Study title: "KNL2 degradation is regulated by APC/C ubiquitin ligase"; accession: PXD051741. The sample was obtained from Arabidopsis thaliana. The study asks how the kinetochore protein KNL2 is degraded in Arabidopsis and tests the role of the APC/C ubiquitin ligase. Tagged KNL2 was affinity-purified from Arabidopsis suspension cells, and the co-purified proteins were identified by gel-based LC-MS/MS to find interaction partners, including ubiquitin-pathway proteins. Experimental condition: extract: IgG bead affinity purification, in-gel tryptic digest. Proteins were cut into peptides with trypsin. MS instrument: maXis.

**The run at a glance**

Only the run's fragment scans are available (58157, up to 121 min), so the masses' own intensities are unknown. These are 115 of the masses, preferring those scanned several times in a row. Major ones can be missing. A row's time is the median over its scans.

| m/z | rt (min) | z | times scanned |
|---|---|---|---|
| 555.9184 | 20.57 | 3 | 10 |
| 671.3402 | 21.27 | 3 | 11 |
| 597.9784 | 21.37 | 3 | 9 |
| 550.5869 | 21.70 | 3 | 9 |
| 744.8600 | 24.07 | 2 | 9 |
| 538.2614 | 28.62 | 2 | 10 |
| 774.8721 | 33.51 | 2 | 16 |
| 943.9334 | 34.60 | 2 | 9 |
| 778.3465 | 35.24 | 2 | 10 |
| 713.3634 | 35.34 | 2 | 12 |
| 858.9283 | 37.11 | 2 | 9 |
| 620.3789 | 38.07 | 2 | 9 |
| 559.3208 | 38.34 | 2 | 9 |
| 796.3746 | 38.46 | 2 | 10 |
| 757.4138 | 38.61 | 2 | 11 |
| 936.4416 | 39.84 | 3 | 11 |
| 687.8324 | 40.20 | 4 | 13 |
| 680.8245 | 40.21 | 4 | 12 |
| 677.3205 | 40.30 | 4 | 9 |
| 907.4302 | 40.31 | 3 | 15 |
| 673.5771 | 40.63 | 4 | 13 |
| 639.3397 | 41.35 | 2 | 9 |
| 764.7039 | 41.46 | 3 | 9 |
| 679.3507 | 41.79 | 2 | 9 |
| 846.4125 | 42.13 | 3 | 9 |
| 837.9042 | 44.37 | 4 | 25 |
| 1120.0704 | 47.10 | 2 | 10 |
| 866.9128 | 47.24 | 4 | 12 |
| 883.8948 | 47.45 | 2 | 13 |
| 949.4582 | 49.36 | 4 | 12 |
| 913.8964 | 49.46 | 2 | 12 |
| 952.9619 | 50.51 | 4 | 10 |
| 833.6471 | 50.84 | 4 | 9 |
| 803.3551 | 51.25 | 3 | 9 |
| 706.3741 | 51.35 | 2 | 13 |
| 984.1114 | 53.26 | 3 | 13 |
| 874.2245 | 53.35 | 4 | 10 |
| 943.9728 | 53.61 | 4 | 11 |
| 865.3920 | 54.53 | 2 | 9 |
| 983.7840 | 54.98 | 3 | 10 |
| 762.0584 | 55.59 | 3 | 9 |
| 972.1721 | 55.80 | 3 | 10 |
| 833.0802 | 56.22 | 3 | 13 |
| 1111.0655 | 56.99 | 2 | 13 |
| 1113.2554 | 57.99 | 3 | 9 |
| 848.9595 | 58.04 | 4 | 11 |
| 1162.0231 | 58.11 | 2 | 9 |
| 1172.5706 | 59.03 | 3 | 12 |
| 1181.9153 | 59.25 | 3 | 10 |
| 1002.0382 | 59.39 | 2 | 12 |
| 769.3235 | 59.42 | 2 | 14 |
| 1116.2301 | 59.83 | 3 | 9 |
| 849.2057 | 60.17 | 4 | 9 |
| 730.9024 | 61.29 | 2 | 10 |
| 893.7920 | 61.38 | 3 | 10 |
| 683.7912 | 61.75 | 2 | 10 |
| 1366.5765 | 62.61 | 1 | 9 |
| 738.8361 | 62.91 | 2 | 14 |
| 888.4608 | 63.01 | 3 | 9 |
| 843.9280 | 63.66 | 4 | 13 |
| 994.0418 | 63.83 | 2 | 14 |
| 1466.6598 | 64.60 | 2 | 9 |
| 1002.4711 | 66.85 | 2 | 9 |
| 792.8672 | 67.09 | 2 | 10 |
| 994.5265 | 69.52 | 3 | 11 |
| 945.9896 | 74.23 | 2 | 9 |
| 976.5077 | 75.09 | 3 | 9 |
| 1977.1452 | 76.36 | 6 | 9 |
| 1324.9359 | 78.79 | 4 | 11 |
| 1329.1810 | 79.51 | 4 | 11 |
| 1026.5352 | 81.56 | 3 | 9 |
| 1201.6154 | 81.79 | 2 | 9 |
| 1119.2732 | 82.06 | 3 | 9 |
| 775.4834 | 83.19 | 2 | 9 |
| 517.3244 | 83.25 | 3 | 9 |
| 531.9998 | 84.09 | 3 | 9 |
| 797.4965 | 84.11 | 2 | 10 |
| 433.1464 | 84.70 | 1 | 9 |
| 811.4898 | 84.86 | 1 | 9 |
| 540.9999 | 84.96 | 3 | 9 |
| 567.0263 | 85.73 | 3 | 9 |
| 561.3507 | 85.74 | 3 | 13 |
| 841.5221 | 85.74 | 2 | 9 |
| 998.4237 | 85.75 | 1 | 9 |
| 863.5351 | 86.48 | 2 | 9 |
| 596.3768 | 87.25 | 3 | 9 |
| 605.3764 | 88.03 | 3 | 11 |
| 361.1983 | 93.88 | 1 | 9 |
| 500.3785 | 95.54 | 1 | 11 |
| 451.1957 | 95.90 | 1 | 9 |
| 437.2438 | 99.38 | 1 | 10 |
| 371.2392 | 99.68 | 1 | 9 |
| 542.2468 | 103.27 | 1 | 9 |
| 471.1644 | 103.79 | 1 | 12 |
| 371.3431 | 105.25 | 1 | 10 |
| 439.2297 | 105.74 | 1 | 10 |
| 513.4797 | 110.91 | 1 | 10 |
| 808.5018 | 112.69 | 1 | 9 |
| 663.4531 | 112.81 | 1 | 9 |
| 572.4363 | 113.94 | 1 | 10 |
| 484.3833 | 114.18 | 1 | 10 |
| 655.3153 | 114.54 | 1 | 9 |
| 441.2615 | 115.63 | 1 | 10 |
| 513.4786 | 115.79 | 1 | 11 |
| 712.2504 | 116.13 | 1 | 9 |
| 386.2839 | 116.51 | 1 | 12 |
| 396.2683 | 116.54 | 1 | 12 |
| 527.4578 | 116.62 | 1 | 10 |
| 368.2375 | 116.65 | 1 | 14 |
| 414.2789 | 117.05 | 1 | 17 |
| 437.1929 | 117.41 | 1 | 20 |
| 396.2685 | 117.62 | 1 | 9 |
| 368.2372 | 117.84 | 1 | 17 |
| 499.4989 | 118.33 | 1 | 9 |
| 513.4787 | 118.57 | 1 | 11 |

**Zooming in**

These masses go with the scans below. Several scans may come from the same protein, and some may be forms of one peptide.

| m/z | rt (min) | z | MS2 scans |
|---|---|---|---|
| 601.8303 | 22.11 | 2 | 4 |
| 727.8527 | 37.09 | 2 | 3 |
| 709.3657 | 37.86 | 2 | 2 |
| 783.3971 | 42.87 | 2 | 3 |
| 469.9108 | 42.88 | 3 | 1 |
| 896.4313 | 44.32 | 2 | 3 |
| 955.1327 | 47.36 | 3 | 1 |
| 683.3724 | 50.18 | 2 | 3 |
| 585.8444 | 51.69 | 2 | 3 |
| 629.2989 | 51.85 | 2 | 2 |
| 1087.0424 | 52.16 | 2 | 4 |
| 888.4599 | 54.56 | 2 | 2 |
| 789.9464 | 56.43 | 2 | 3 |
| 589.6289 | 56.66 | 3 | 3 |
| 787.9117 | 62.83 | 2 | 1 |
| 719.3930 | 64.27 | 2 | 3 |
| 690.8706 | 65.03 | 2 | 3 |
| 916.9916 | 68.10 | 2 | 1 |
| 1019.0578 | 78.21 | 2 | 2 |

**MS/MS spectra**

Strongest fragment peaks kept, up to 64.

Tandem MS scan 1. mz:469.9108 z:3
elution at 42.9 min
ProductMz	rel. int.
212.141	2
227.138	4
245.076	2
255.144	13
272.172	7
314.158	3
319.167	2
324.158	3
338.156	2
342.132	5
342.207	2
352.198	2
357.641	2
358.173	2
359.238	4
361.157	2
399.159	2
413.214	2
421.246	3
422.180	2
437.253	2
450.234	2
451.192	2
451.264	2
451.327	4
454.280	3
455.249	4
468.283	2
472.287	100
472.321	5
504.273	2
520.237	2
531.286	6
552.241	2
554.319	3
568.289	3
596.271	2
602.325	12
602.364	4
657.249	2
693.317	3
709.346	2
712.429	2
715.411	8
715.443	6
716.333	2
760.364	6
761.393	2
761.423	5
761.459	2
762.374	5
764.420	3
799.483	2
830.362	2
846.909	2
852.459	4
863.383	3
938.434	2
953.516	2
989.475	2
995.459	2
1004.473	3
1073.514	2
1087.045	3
Annotated peaks: 602.325 (y6); 715.411 (y7); 531.286 (y5); 342.132 (b3); 359.238 (y3); 852.459 (y8); 693.317 (b6); 953.516 (y9); 338.156 (b6-H2O++)
Best candidate: PDELTHIAGDLAR
Est. probability: 90%
From: Embryo defective 2423 (EMB2423, F4JF17)

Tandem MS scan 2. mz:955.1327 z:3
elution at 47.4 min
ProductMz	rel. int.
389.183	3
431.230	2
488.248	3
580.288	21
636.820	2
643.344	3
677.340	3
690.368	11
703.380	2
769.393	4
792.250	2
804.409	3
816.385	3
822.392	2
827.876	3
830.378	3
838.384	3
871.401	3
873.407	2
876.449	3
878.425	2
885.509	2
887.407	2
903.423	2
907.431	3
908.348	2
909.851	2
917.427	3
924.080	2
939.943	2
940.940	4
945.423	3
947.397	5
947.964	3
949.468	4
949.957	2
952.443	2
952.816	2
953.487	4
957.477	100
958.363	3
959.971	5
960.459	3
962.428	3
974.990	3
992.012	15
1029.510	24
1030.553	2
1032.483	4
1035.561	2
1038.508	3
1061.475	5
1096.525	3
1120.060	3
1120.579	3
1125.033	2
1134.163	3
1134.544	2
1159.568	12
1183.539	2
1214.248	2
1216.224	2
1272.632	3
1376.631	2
Annotated peaks: nothing assigned
Best candidate: no peptide assigned

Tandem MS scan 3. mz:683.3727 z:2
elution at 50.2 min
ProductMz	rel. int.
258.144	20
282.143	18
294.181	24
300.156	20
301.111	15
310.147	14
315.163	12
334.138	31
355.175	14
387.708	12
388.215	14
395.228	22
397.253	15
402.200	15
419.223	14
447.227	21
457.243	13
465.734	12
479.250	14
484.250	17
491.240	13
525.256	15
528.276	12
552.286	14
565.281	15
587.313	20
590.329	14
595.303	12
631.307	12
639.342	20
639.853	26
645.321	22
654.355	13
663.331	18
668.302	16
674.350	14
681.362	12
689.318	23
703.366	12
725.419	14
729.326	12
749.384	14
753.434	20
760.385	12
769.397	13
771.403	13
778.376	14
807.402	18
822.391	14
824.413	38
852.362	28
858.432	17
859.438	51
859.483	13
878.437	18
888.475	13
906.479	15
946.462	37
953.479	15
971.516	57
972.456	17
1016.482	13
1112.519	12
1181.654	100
Annotated peaks: 1181.654 (y10); 971.516 (y8); 639.853 (y11++); 294.181 (y2); 395.228 (b4); 282.143 (b3); 858.432 (y7); 402.200 (LSSN internal); 457.243 (y3); 771.403 (y6); 315.163 (SNL internal)
Best candidate: SPPLLSSNLYFK
Est. probability: 99%
From: Embryo defective 2423 (EMB2423, F4JF17)

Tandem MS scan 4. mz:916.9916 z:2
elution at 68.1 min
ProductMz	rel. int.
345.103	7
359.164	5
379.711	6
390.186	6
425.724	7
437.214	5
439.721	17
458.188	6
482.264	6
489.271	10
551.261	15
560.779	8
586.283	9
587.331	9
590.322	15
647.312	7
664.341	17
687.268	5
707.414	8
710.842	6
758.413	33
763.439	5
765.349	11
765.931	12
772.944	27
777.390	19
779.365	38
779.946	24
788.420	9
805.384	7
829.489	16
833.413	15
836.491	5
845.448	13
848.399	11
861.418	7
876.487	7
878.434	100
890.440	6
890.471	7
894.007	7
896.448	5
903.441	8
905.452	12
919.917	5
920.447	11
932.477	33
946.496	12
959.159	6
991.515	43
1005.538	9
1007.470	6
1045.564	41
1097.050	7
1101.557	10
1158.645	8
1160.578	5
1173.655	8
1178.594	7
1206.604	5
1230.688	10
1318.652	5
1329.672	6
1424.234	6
Annotated peaks: 1045.564 (y9); 590.322 (y5); 833.413 (y7); 946.496 (y8); 489.271 (y4); 788.420 (b7); 586.283 (b5-H2O); 1158.645 (y10)
Best candidate: YPETIALVLWGTDNIK
Est. probability: 90%
From: Magnesium-chelatase subunit ChlH, chloroplastic (CHLH, Q9FNB0)

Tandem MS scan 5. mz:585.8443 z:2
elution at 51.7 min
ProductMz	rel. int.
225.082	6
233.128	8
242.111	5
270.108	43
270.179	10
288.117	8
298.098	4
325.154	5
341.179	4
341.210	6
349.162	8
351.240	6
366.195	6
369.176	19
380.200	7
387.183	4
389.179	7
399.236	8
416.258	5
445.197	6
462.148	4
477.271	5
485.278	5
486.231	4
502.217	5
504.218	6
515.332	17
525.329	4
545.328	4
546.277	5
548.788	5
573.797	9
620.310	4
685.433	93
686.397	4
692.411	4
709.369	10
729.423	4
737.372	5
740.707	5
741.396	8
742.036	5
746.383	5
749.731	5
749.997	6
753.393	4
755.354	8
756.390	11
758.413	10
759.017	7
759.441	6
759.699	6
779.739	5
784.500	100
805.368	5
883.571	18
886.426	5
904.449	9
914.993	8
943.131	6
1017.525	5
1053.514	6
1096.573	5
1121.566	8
Annotated peaks: 784.500 (y7); 685.433 (y6); 270.108 (b3-H2O); 369.176 (b4-H2O); 883.571 (y8); 515.332 (y4); 270.179 (VGL internal); 399.236 (y3-NH3); 288.117 (b3); 416.258 (y3); 387.183 (b4)
Best candidate: DATVVGLVLQR
Est. probability: 99%
From: Magnesium-chelatase subunit ChlH, chloroplastic (CHLH, Q9FNB0)

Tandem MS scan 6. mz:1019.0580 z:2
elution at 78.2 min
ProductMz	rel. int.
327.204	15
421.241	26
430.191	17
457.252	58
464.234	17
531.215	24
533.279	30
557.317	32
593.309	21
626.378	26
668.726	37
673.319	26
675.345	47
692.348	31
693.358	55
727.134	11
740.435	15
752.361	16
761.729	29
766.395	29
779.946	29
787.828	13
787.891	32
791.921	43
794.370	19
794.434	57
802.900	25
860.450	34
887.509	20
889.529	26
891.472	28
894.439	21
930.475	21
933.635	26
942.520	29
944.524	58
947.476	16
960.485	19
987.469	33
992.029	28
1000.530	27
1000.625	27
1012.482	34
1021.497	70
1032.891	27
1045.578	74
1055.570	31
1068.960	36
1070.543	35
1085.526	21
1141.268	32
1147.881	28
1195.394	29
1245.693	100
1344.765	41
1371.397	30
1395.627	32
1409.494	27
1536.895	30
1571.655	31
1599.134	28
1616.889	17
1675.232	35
Annotated peaks: 1245.693 (y13); 1045.578 (y11); 944.524 (y10); 457.252 (y5); 693.358 (b7); 675.345 (b7-H2O); 1344.765 (y14); 421.241 (b4); 887.509 (y9); 1616.889 (y17); 740.435 (y8); 327.204 (IVN internal)
Best candidate: (pyro)-QPIVNSAVSLTGFALVGGPAR
Est. probability: 90%
From: Magnesium-chelatase subunit ChlH, chloroplastic (CHLH, Q9FNB0)

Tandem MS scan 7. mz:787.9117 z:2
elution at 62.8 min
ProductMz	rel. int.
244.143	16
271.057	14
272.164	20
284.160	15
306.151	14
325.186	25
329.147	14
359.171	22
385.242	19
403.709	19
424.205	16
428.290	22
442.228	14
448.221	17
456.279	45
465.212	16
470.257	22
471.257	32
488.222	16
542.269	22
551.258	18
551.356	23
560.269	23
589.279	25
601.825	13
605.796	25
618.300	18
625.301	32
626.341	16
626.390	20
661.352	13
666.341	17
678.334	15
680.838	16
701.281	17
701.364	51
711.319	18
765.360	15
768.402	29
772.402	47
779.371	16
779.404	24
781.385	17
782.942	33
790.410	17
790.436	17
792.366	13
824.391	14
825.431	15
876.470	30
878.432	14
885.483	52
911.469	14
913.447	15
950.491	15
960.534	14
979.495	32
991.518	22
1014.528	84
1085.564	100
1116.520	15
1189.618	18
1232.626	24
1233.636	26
Annotated peaks: 1085.564 (y9); 1014.528 (y8); 885.483 (y7); 701.364 (y5); 772.402 (y6); 1233.636 (y10 13C); 325.186 (b4-H2O); 779.404 (p-NH3++); 1232.626 (y10); 272.164 (b3)
Best candidate: LASAFAELALSYYR
Est. probability: 99%
From: hypothetical protein (AT9943_LOCUS23186, A0A7G2FN03)

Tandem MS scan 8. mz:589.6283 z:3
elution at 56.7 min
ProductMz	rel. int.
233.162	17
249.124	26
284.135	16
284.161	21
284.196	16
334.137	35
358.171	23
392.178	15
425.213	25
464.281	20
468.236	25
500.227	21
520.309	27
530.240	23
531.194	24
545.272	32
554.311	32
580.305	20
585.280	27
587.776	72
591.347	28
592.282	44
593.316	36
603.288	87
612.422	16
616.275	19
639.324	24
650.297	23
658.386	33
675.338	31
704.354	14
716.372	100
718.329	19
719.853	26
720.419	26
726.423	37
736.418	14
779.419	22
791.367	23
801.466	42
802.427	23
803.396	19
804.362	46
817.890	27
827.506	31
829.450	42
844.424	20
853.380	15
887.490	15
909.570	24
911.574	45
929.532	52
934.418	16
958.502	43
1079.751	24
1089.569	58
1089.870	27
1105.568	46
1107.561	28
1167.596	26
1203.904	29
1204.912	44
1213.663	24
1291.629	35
Annotated peaks: 716.372 (y6); 603.288 (y5); 1105.568 (y9); 958.502 (y8); 829.450 (y7); 334.137 (FGE internal); 1291.629 (y11); 585.280 (y5-H2O); 719.853 (y12++); 791.367 (b7-H2O)
Best candidate: LQSFGEFEILHFGDK
Est. probability: 99%
From: Inositol hexakisphosphate and diphosphoinositol-pentakisphosphate kinase VIP1 (VIP1, F4J8C6)

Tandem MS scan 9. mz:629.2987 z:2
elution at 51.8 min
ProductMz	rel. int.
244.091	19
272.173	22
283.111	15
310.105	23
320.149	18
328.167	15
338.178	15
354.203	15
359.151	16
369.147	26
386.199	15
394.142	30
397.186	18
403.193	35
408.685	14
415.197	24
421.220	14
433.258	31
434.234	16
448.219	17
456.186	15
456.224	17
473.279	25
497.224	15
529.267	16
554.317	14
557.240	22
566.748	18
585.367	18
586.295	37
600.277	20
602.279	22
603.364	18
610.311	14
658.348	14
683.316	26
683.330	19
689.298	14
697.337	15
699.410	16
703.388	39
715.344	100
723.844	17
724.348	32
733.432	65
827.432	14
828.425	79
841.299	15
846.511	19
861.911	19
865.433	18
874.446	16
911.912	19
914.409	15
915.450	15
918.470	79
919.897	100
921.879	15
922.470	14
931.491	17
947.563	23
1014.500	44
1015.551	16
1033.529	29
Annotated peaks: 715.344 (y5); 828.425 (y6); 1014.500 (y7); 586.295 (y4); 244.091 (b2); 697.337 (y5-H2O); 338.178 (y2)
Best candidate: NEWLETFYR
Est. probability: 99%
From: Embryo defective 2423 (EMB2423, F4JF17)
Likely co-fragmented peptide: M(ox)YTIFIGQLR (2+), giving 473.279 (y4); 733.432 (y6); 846.511 (y7); 947.563 (y8)

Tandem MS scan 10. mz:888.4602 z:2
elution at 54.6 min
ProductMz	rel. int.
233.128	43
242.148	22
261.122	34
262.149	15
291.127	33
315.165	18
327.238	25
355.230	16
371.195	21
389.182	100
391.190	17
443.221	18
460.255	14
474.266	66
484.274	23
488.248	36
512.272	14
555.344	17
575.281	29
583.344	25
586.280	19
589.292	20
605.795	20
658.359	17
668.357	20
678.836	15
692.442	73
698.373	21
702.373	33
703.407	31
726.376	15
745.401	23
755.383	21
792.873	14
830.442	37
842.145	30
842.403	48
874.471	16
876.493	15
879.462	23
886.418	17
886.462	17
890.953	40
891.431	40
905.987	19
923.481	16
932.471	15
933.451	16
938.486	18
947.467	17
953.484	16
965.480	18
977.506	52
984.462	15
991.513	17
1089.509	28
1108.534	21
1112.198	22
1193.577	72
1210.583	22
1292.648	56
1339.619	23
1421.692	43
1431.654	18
Annotated peaks: 1193.577 (y10); 474.266 (y4); 1292.648 (y11); 977.506 (y8); 1421.692 (y12); 830.442 (y7); 702.373 (y6); 583.344 (b6); 327.238 (a4); 879.462 (p-H2O++); 484.274 (b5); 242.148 (b3); 698.373 (b7); 371.195 (GAIE internal); 589.292 (y5); 355.230 (b4)
Best candidate: IGAIEVDTFQLDPTTR
Est. probability: 99%
From: Embryo defective 2423 (EMB2423, F4JF17)

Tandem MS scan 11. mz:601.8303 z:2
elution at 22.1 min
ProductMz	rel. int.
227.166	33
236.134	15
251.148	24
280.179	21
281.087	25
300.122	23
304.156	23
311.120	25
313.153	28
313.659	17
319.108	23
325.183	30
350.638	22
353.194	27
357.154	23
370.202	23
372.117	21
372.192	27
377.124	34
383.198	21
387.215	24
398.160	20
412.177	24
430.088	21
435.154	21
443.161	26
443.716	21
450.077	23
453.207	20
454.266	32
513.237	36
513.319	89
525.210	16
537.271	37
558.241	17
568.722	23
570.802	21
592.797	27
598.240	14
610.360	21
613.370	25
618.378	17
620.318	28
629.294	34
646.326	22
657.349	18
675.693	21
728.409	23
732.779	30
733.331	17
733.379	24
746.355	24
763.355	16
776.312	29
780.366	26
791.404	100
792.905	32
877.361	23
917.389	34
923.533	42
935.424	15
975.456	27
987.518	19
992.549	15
Annotated peaks: 791.404 (y7); 923.533 (y9-CH4SO); 987.518 (y9)
Best candidate: KSPVVDGVVM(ox)R
Est. probability: 35%
From: Inositol hexakisphosphate and diphosphoinositol-pentakisphosphate kinase VIP1 (VIP1, F4J8C6) (or a close relative), if the peptide is right

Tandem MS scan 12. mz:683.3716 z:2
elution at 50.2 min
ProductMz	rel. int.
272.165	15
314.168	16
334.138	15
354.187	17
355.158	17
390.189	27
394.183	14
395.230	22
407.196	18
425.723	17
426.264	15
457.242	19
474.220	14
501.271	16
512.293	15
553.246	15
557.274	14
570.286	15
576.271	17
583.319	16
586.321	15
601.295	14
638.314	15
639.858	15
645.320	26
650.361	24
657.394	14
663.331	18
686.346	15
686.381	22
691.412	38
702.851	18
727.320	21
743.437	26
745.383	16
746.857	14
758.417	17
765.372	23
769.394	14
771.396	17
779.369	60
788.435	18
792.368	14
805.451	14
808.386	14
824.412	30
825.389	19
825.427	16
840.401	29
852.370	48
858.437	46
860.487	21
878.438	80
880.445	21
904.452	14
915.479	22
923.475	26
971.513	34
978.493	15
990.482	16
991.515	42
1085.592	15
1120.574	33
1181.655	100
Same precursor as scan 3 and at about the same time. The peaks in common include that scan's b4, y3, y6, y7, y8, y10 and y11++.
Annotated peaks: 1181.655 (y10); 858.437 (y7); 971.513 (y8); 395.230 (b4); 457.242 (y3); 771.396 (y6); 639.858 (y11++)
Best candidate: SPPLLSSNLYFK
Est. probability: 99%
From: Embryo defective 2423 (EMB2423, F4JF17)

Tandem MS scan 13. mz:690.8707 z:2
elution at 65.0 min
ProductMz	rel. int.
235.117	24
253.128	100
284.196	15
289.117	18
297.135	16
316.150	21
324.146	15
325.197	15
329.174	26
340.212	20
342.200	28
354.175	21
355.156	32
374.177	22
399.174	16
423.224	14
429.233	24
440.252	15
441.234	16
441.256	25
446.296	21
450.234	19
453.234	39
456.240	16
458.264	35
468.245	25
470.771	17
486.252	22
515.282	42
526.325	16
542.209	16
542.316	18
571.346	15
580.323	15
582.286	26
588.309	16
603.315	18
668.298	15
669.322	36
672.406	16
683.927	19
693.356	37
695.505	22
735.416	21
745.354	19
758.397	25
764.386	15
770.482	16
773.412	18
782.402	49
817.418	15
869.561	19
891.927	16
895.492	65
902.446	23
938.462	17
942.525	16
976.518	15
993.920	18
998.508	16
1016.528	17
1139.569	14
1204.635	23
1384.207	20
Annotated peaks: 253.128 (y2); 895.492 (y8); 782.402 (y7); 669.322 (y6); 355.156 (b4-H2O); 342.200 (DLL internal); 582.286 (y5); 468.245 (b5-H2O); 429.233 (LSDL internal); 235.117 (y2-H2O); 486.252 (b5); 316.150 (LSD internal); 354.175 (y3); 764.386 (y7-H2O)
Best candidate: GLSDLLLSEVTPH
Est. probability: 99%
From: Embryo defective 2423 (EMB2423, F4JF17)

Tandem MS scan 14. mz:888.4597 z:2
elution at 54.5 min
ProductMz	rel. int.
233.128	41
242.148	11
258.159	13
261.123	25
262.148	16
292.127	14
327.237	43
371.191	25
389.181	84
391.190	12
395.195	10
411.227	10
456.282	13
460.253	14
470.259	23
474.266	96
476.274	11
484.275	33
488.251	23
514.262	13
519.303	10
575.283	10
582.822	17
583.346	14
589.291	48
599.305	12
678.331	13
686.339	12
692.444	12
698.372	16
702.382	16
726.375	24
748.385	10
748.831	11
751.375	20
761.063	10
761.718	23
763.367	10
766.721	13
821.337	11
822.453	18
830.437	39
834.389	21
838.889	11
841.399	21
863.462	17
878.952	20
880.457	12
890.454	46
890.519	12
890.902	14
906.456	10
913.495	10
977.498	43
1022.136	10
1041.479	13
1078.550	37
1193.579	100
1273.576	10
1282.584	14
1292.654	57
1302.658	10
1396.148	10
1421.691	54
Same precursor as scan 10 and at about the same time. Recurring here: that scan's y4, y5, y6, y7, y8, y10, y11 and y12.
Annotated peaks: 1193.579 (y10); 474.266 (y4); 1292.654 (y11); 1421.691 (y12); 589.291 (y5); 977.498 (y8); 830.437 (y7); 1078.550 (y9); 484.275 (b5); 371.191 (GAIE internal); 702.382 (y6); 698.372 (b7); 583.346 (b6); 258.159 (y2-H2O); 456.282 (a5); 242.148 (b3); 1302.658 (b12)
Best candidate: IGAIEVDTFQLDPTTR
Est. probability: 99%
From: Embryo defective 2423 (EMB2423, F4JF17)

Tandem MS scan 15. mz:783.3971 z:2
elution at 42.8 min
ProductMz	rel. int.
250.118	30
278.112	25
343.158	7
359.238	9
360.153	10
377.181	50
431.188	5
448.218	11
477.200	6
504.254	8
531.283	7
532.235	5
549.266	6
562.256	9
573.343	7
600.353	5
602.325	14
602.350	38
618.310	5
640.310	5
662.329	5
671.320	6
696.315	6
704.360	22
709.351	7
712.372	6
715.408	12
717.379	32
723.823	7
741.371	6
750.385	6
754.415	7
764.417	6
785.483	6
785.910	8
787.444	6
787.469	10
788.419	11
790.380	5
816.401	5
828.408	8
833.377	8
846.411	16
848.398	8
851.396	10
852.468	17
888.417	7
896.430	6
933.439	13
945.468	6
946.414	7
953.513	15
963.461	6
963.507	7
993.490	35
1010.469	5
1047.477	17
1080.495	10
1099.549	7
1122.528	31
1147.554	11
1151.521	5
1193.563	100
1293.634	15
Against scan 1, this peptide measures about 158.07 Da heavier. Shared peaks include that scan's y3, y5, y6, y7, y8 and y9. Shifted by that mass: that scan's b6 to 851.396 (b8 here).
Annotated peaks: 704.360 (y13++); 852.468 (y8); 953.513 (y9); 1293.634 (y12-NH3); 602.325 (y6); 715.408 (y7); 851.396 (b8); 359.238 (y3); 833.377 (b8-H2O); 531.283 (y5); 696.315 (b7-H2O)
Best candidate: ASPDELTHIAGDLAR
Est. probability: 99%
From: Embryo defective 2423 (EMB2423, F4JF17)

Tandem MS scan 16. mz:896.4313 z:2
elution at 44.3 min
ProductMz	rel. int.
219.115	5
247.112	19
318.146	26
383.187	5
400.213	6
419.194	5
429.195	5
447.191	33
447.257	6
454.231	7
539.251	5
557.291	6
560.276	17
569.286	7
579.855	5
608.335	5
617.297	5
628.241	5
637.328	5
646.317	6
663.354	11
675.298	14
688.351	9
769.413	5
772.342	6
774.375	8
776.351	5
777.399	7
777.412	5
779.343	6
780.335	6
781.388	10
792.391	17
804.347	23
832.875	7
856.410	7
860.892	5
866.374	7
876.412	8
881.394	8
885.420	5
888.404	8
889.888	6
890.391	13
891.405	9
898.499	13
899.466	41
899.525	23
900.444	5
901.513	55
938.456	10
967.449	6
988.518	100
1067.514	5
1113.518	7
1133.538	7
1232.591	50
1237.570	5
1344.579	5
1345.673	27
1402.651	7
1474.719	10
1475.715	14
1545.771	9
Annotated peaks: 988.518 (y8); 1232.591 (y10); 447.191 (b4); 1345.673 (y11); 318.146 (b3); 804.347 (b7); 247.112 (b2); 560.276 (b5); 792.391 (y6); 675.298 (b6); 1475.715 (y12 13C); 663.354 (y5); 1474.719 (y12); 1545.771 (y13); 774.375 (y6-H2O); 454.231 (PVEQ internal); 429.195 (AELD internal); 419.194 (a4); 219.115 (a2); 776.351 (a7)
Best candidate: M(ox)VAELDEPVEQNFVR
Est. probability: 99%
From: Magnesium-chelatase subunit ChlH, chloroplastic (CHLH, Q9FNB0)

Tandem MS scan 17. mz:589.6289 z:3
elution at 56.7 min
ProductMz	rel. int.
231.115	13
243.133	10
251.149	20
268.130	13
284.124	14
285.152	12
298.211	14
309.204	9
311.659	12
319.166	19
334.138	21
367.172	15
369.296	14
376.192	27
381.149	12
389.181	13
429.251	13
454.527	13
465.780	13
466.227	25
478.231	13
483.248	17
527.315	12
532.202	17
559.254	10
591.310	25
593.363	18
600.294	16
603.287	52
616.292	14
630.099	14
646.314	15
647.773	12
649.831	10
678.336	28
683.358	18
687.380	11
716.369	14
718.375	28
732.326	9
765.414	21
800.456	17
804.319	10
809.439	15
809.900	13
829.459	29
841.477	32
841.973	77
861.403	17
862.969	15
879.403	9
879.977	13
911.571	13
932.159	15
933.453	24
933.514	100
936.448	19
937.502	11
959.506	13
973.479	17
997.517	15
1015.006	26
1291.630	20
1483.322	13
Same precursor as scan 8 and at about the same time. The peaks in common include that scan's y5, y6, y7 and y11.
Annotated peaks: 603.287 (y5); 829.459 (y7); 466.227 (y4); 1291.630 (y11); 319.166 (y3); 646.314 (y11++); 716.369 (y6)
Best candidate: LQSFGEFEILHFGDK
Est. probability: 90%
From: Inositol hexakisphosphate and diphosphoinositol-pentakisphosphate kinase VIP1 (VIP1, F4J8C6)

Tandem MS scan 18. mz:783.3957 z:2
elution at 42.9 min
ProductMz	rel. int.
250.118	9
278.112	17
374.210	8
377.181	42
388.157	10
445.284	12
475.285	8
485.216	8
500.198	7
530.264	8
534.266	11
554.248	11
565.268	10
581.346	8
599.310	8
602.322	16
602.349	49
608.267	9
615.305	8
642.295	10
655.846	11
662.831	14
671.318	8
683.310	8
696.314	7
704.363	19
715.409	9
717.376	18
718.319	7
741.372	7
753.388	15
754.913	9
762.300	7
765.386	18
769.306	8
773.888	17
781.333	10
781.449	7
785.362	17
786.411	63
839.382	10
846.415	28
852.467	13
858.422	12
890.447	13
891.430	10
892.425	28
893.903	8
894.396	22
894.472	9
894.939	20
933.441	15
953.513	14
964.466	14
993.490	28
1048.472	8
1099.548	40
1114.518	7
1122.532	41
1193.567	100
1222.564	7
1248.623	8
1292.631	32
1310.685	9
The same precursor as scan 15 and at about the same time. The peaks in common include that scan's y6, y7, y8, y9 and y13++.
Annotated peaks: 704.363 (y13++); 602.322 (y6); 953.513 (y9); 964.466 (b9); 852.467 (y8); 655.846 (y12++); 1310.685 (y12); 715.409 (y7); 696.314 (b7-H2O); 500.198 (b5)
Best candidate: ASPDELTHIAGDLAR
Est. probability: 90%
From: Embryo defective 2423 (EMB2423, F4JF17)

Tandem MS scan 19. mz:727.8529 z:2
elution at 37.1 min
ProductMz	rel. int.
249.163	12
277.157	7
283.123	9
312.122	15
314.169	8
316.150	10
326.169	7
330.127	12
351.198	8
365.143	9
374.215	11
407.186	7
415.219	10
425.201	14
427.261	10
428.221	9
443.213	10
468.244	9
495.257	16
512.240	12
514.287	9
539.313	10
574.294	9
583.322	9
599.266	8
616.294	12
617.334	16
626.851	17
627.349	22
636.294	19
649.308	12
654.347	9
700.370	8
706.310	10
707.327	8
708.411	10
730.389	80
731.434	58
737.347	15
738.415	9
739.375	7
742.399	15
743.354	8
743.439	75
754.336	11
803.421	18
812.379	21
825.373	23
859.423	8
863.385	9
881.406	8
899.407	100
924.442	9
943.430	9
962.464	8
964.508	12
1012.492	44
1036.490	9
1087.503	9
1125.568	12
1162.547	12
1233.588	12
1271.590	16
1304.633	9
Annotated peaks: 899.407 (y9); 1012.492 (y10); 812.379 (y8); 495.257 (y5); 312.122 (b3-H2O); 425.201 (b4-H2O); 330.127 (b3); 1125.568 (y11); 415.219 (a4); 443.213 (b4); 351.198 (y3); 314.169 (AEL internal); 707.327 (y7-H2O); 881.406 (y9-H2O); 277.157 (y2-NH3)
Best candidate: EAELLSSTEGSGFK
Est. probability: 90%
From: hypothetical protein (AT9943_LOCUS23186, A0A7G2FN03)

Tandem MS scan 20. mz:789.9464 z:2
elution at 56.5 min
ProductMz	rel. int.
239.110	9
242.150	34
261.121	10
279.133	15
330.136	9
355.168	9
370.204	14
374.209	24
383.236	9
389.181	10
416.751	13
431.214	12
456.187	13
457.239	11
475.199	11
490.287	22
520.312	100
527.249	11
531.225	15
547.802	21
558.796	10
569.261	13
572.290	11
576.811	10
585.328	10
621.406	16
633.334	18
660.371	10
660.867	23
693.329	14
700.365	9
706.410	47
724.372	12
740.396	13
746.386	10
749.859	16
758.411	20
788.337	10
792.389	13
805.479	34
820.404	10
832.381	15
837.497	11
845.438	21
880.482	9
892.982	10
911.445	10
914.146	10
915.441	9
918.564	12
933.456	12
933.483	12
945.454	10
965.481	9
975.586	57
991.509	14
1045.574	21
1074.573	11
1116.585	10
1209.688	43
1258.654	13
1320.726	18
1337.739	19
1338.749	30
Annotated peaks: 520.312 (y4); 975.586 (y9); 706.410 (y6); 1209.688 (y11); 805.479 (y7); 242.150 (b2); 1338.749 (y12 13C); 374.209 (PYL internal); 660.867 (y12-NH3++); 1337.739 (y12); 1320.726 (y12-NH3); 370.204 (b3); 918.564 (y8); 457.239 (b4); 660.371 (y12-H2O++)
Best candidate: IQQSFGLVSVPYLK
Est. probability: 99%
From: hypothetical protein (AT9943_LOCUS23186, A0A7G2FN03)

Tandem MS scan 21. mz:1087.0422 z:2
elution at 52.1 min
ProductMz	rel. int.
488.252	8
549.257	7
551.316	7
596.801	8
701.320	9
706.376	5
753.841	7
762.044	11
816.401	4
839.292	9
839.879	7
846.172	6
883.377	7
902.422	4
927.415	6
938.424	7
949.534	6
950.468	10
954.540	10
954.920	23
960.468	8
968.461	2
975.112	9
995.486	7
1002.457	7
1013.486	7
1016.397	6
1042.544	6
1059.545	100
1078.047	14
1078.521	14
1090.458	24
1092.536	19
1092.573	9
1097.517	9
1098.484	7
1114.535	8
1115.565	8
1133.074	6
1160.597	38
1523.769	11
Annotated peaks: 1059.545 (y10); 1160.597 (y11); 1078.521 (p-NH3++); 1078.047 (p-H2O++); 1523.769 (y14); 1097.517 (b10-NH3); 1114.535 (b10); 995.486 (b9-H2O); 551.316 (y5); 883.377 (b8-NH3); 1013.486 (b9)
Best candidate: SYANTISYLTPPAENAGLYK
Est. probability: 60%
From: Magnesium-chelatase subunit ChlH, chloroplastic (CHLH, Q9FNB0), if the peptide is right

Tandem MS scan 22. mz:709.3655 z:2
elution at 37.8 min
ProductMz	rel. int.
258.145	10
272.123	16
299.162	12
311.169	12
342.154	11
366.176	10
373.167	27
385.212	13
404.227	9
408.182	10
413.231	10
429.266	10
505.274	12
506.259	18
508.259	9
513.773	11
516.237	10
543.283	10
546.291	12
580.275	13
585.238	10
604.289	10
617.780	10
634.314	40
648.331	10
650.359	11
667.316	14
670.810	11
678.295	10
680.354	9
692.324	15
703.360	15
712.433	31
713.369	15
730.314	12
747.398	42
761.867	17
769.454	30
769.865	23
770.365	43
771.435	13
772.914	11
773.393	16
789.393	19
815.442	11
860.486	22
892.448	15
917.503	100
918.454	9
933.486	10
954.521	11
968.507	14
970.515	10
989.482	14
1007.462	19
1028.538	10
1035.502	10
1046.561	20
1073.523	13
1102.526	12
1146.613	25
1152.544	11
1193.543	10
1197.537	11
Annotated peaks: 917.503 (y8); 747.398 (y6); 634.314 (y5); 373.167 (b4); 1146.613 (y10); 860.486 (y7); 272.123 (b3); 505.274 (y4); 1028.538 (y9-NH3); 404.227 (y3)
Best candidate: GDVTQGLLETTQR
Est. probability: 99%
From: Embryo defective 2423 (EMB2423, F4JF17)

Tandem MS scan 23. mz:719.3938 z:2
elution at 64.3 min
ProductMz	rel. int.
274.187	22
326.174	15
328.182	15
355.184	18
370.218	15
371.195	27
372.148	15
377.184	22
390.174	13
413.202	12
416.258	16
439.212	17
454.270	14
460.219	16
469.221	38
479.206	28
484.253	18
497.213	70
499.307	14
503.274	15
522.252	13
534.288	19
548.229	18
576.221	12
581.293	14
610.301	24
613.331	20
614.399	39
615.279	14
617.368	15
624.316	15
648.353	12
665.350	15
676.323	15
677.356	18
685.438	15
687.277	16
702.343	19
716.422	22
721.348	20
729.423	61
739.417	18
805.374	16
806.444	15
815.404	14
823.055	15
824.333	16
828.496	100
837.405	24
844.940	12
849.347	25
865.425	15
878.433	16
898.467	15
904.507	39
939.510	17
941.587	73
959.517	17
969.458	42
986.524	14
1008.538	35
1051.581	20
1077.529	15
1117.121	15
Annotated peaks: 828.496 (y8); 941.587 (y9); 497.213 (b4); 729.423 (y7); 614.399 (y6); 469.221 (a4); 479.206 (b4-H2O); 371.195 (DVVG internal); 610.301 (b5); 355.184 (b6++); 416.258 (y4)
Best candidate: (pyro)-QFTHLVDVVGALR
Est. probability: 90%
From: Embryo defective 2423 (EMB2423, F4JF17)

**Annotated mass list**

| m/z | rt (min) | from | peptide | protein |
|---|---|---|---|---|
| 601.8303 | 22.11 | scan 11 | KSPVVDGVVM(ox)R (only a guess) | VIP1 (or a close relative), if the peptide is right |
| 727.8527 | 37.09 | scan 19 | EAELLSSTEGSGFK | hypothetical protein (A0A7G2FN03) |
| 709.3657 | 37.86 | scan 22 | GDVTQGLLETTQR | Embryo defective 2423 (F4JF17) |
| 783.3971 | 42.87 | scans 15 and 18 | ASPDELTHIAGDLAR | Embryo defective 2423 (F4JF17) |
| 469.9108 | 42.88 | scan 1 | PDELTHIAGDLAR | Embryo defective 2423 (F4JF17) |
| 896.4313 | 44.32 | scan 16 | M(ox)VAELDEPVEQNFVR | CHLH |
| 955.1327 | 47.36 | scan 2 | unknown | - |
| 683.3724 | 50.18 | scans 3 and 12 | SPPLLSSNLYFK | Embryo defective 2423 (F4JF17) |
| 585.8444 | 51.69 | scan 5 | DATVVGLVLQR | CHLH |
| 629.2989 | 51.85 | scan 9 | NEWLETFYR | Embryo defective 2423 (F4JF17) |
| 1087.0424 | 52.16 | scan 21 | SYANTISYLTPPAENAGLYK (uncertain) | CHLH, if the peptide is right |
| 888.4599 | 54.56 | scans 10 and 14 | IGAIEVDTFQLDPTTR | Embryo defective 2423 (F4JF17) |
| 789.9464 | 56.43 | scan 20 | IQQSFGLVSVPYLK | hypothetical protein (A0A7G2FN03) |
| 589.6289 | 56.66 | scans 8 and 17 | LQSFGEFEILHFGDK | VIP1 |
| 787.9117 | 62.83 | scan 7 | LASAFAELALSYYR | hypothetical protein (A0A7G2FN03) |
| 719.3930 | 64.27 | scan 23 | (pyro)-QFTHLVDVVGALR | Embryo defective 2423 (F4JF17) |
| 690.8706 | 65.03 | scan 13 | GLSDLLLSEVTPH | Embryo defective 2423 (F4JF17) |
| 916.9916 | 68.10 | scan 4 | YPETIALVLWGTDNIK | CHLH |
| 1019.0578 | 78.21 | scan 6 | (pyro)-QPIVNSAVSLTGFALVGGPAR | CHLH |

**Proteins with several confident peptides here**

- Scans 1, 3, 9, 10, 12, 13, 14, 15, 18, 22 and 23: 8 peptides of Embryo defective 2423 (EMB2423, F4JF17). These scans cover residues 78-86, 212-223, 263-275, 288-303, 402-414, 629-641 and 662-676 of its 1027 residues.
- Scans 4, 5, 6 and 16: 4 peptides of Magnesium-chelatase subunit ChlH, chloroplastic (CHLH, Q9FNB0). These scans cover residues 320-330, 380-400, 1024-1039 and 1107-1121 of its 1381 residues. Scan 21 may belong here too.
- Scans 7, 19 and 20: 3 peptides of hypothetical protein (AT9943_LOCUS23186, A0A7G2FN03). These scans cover residues 190-203, 581-594 and 863-876 of its 1602 residues.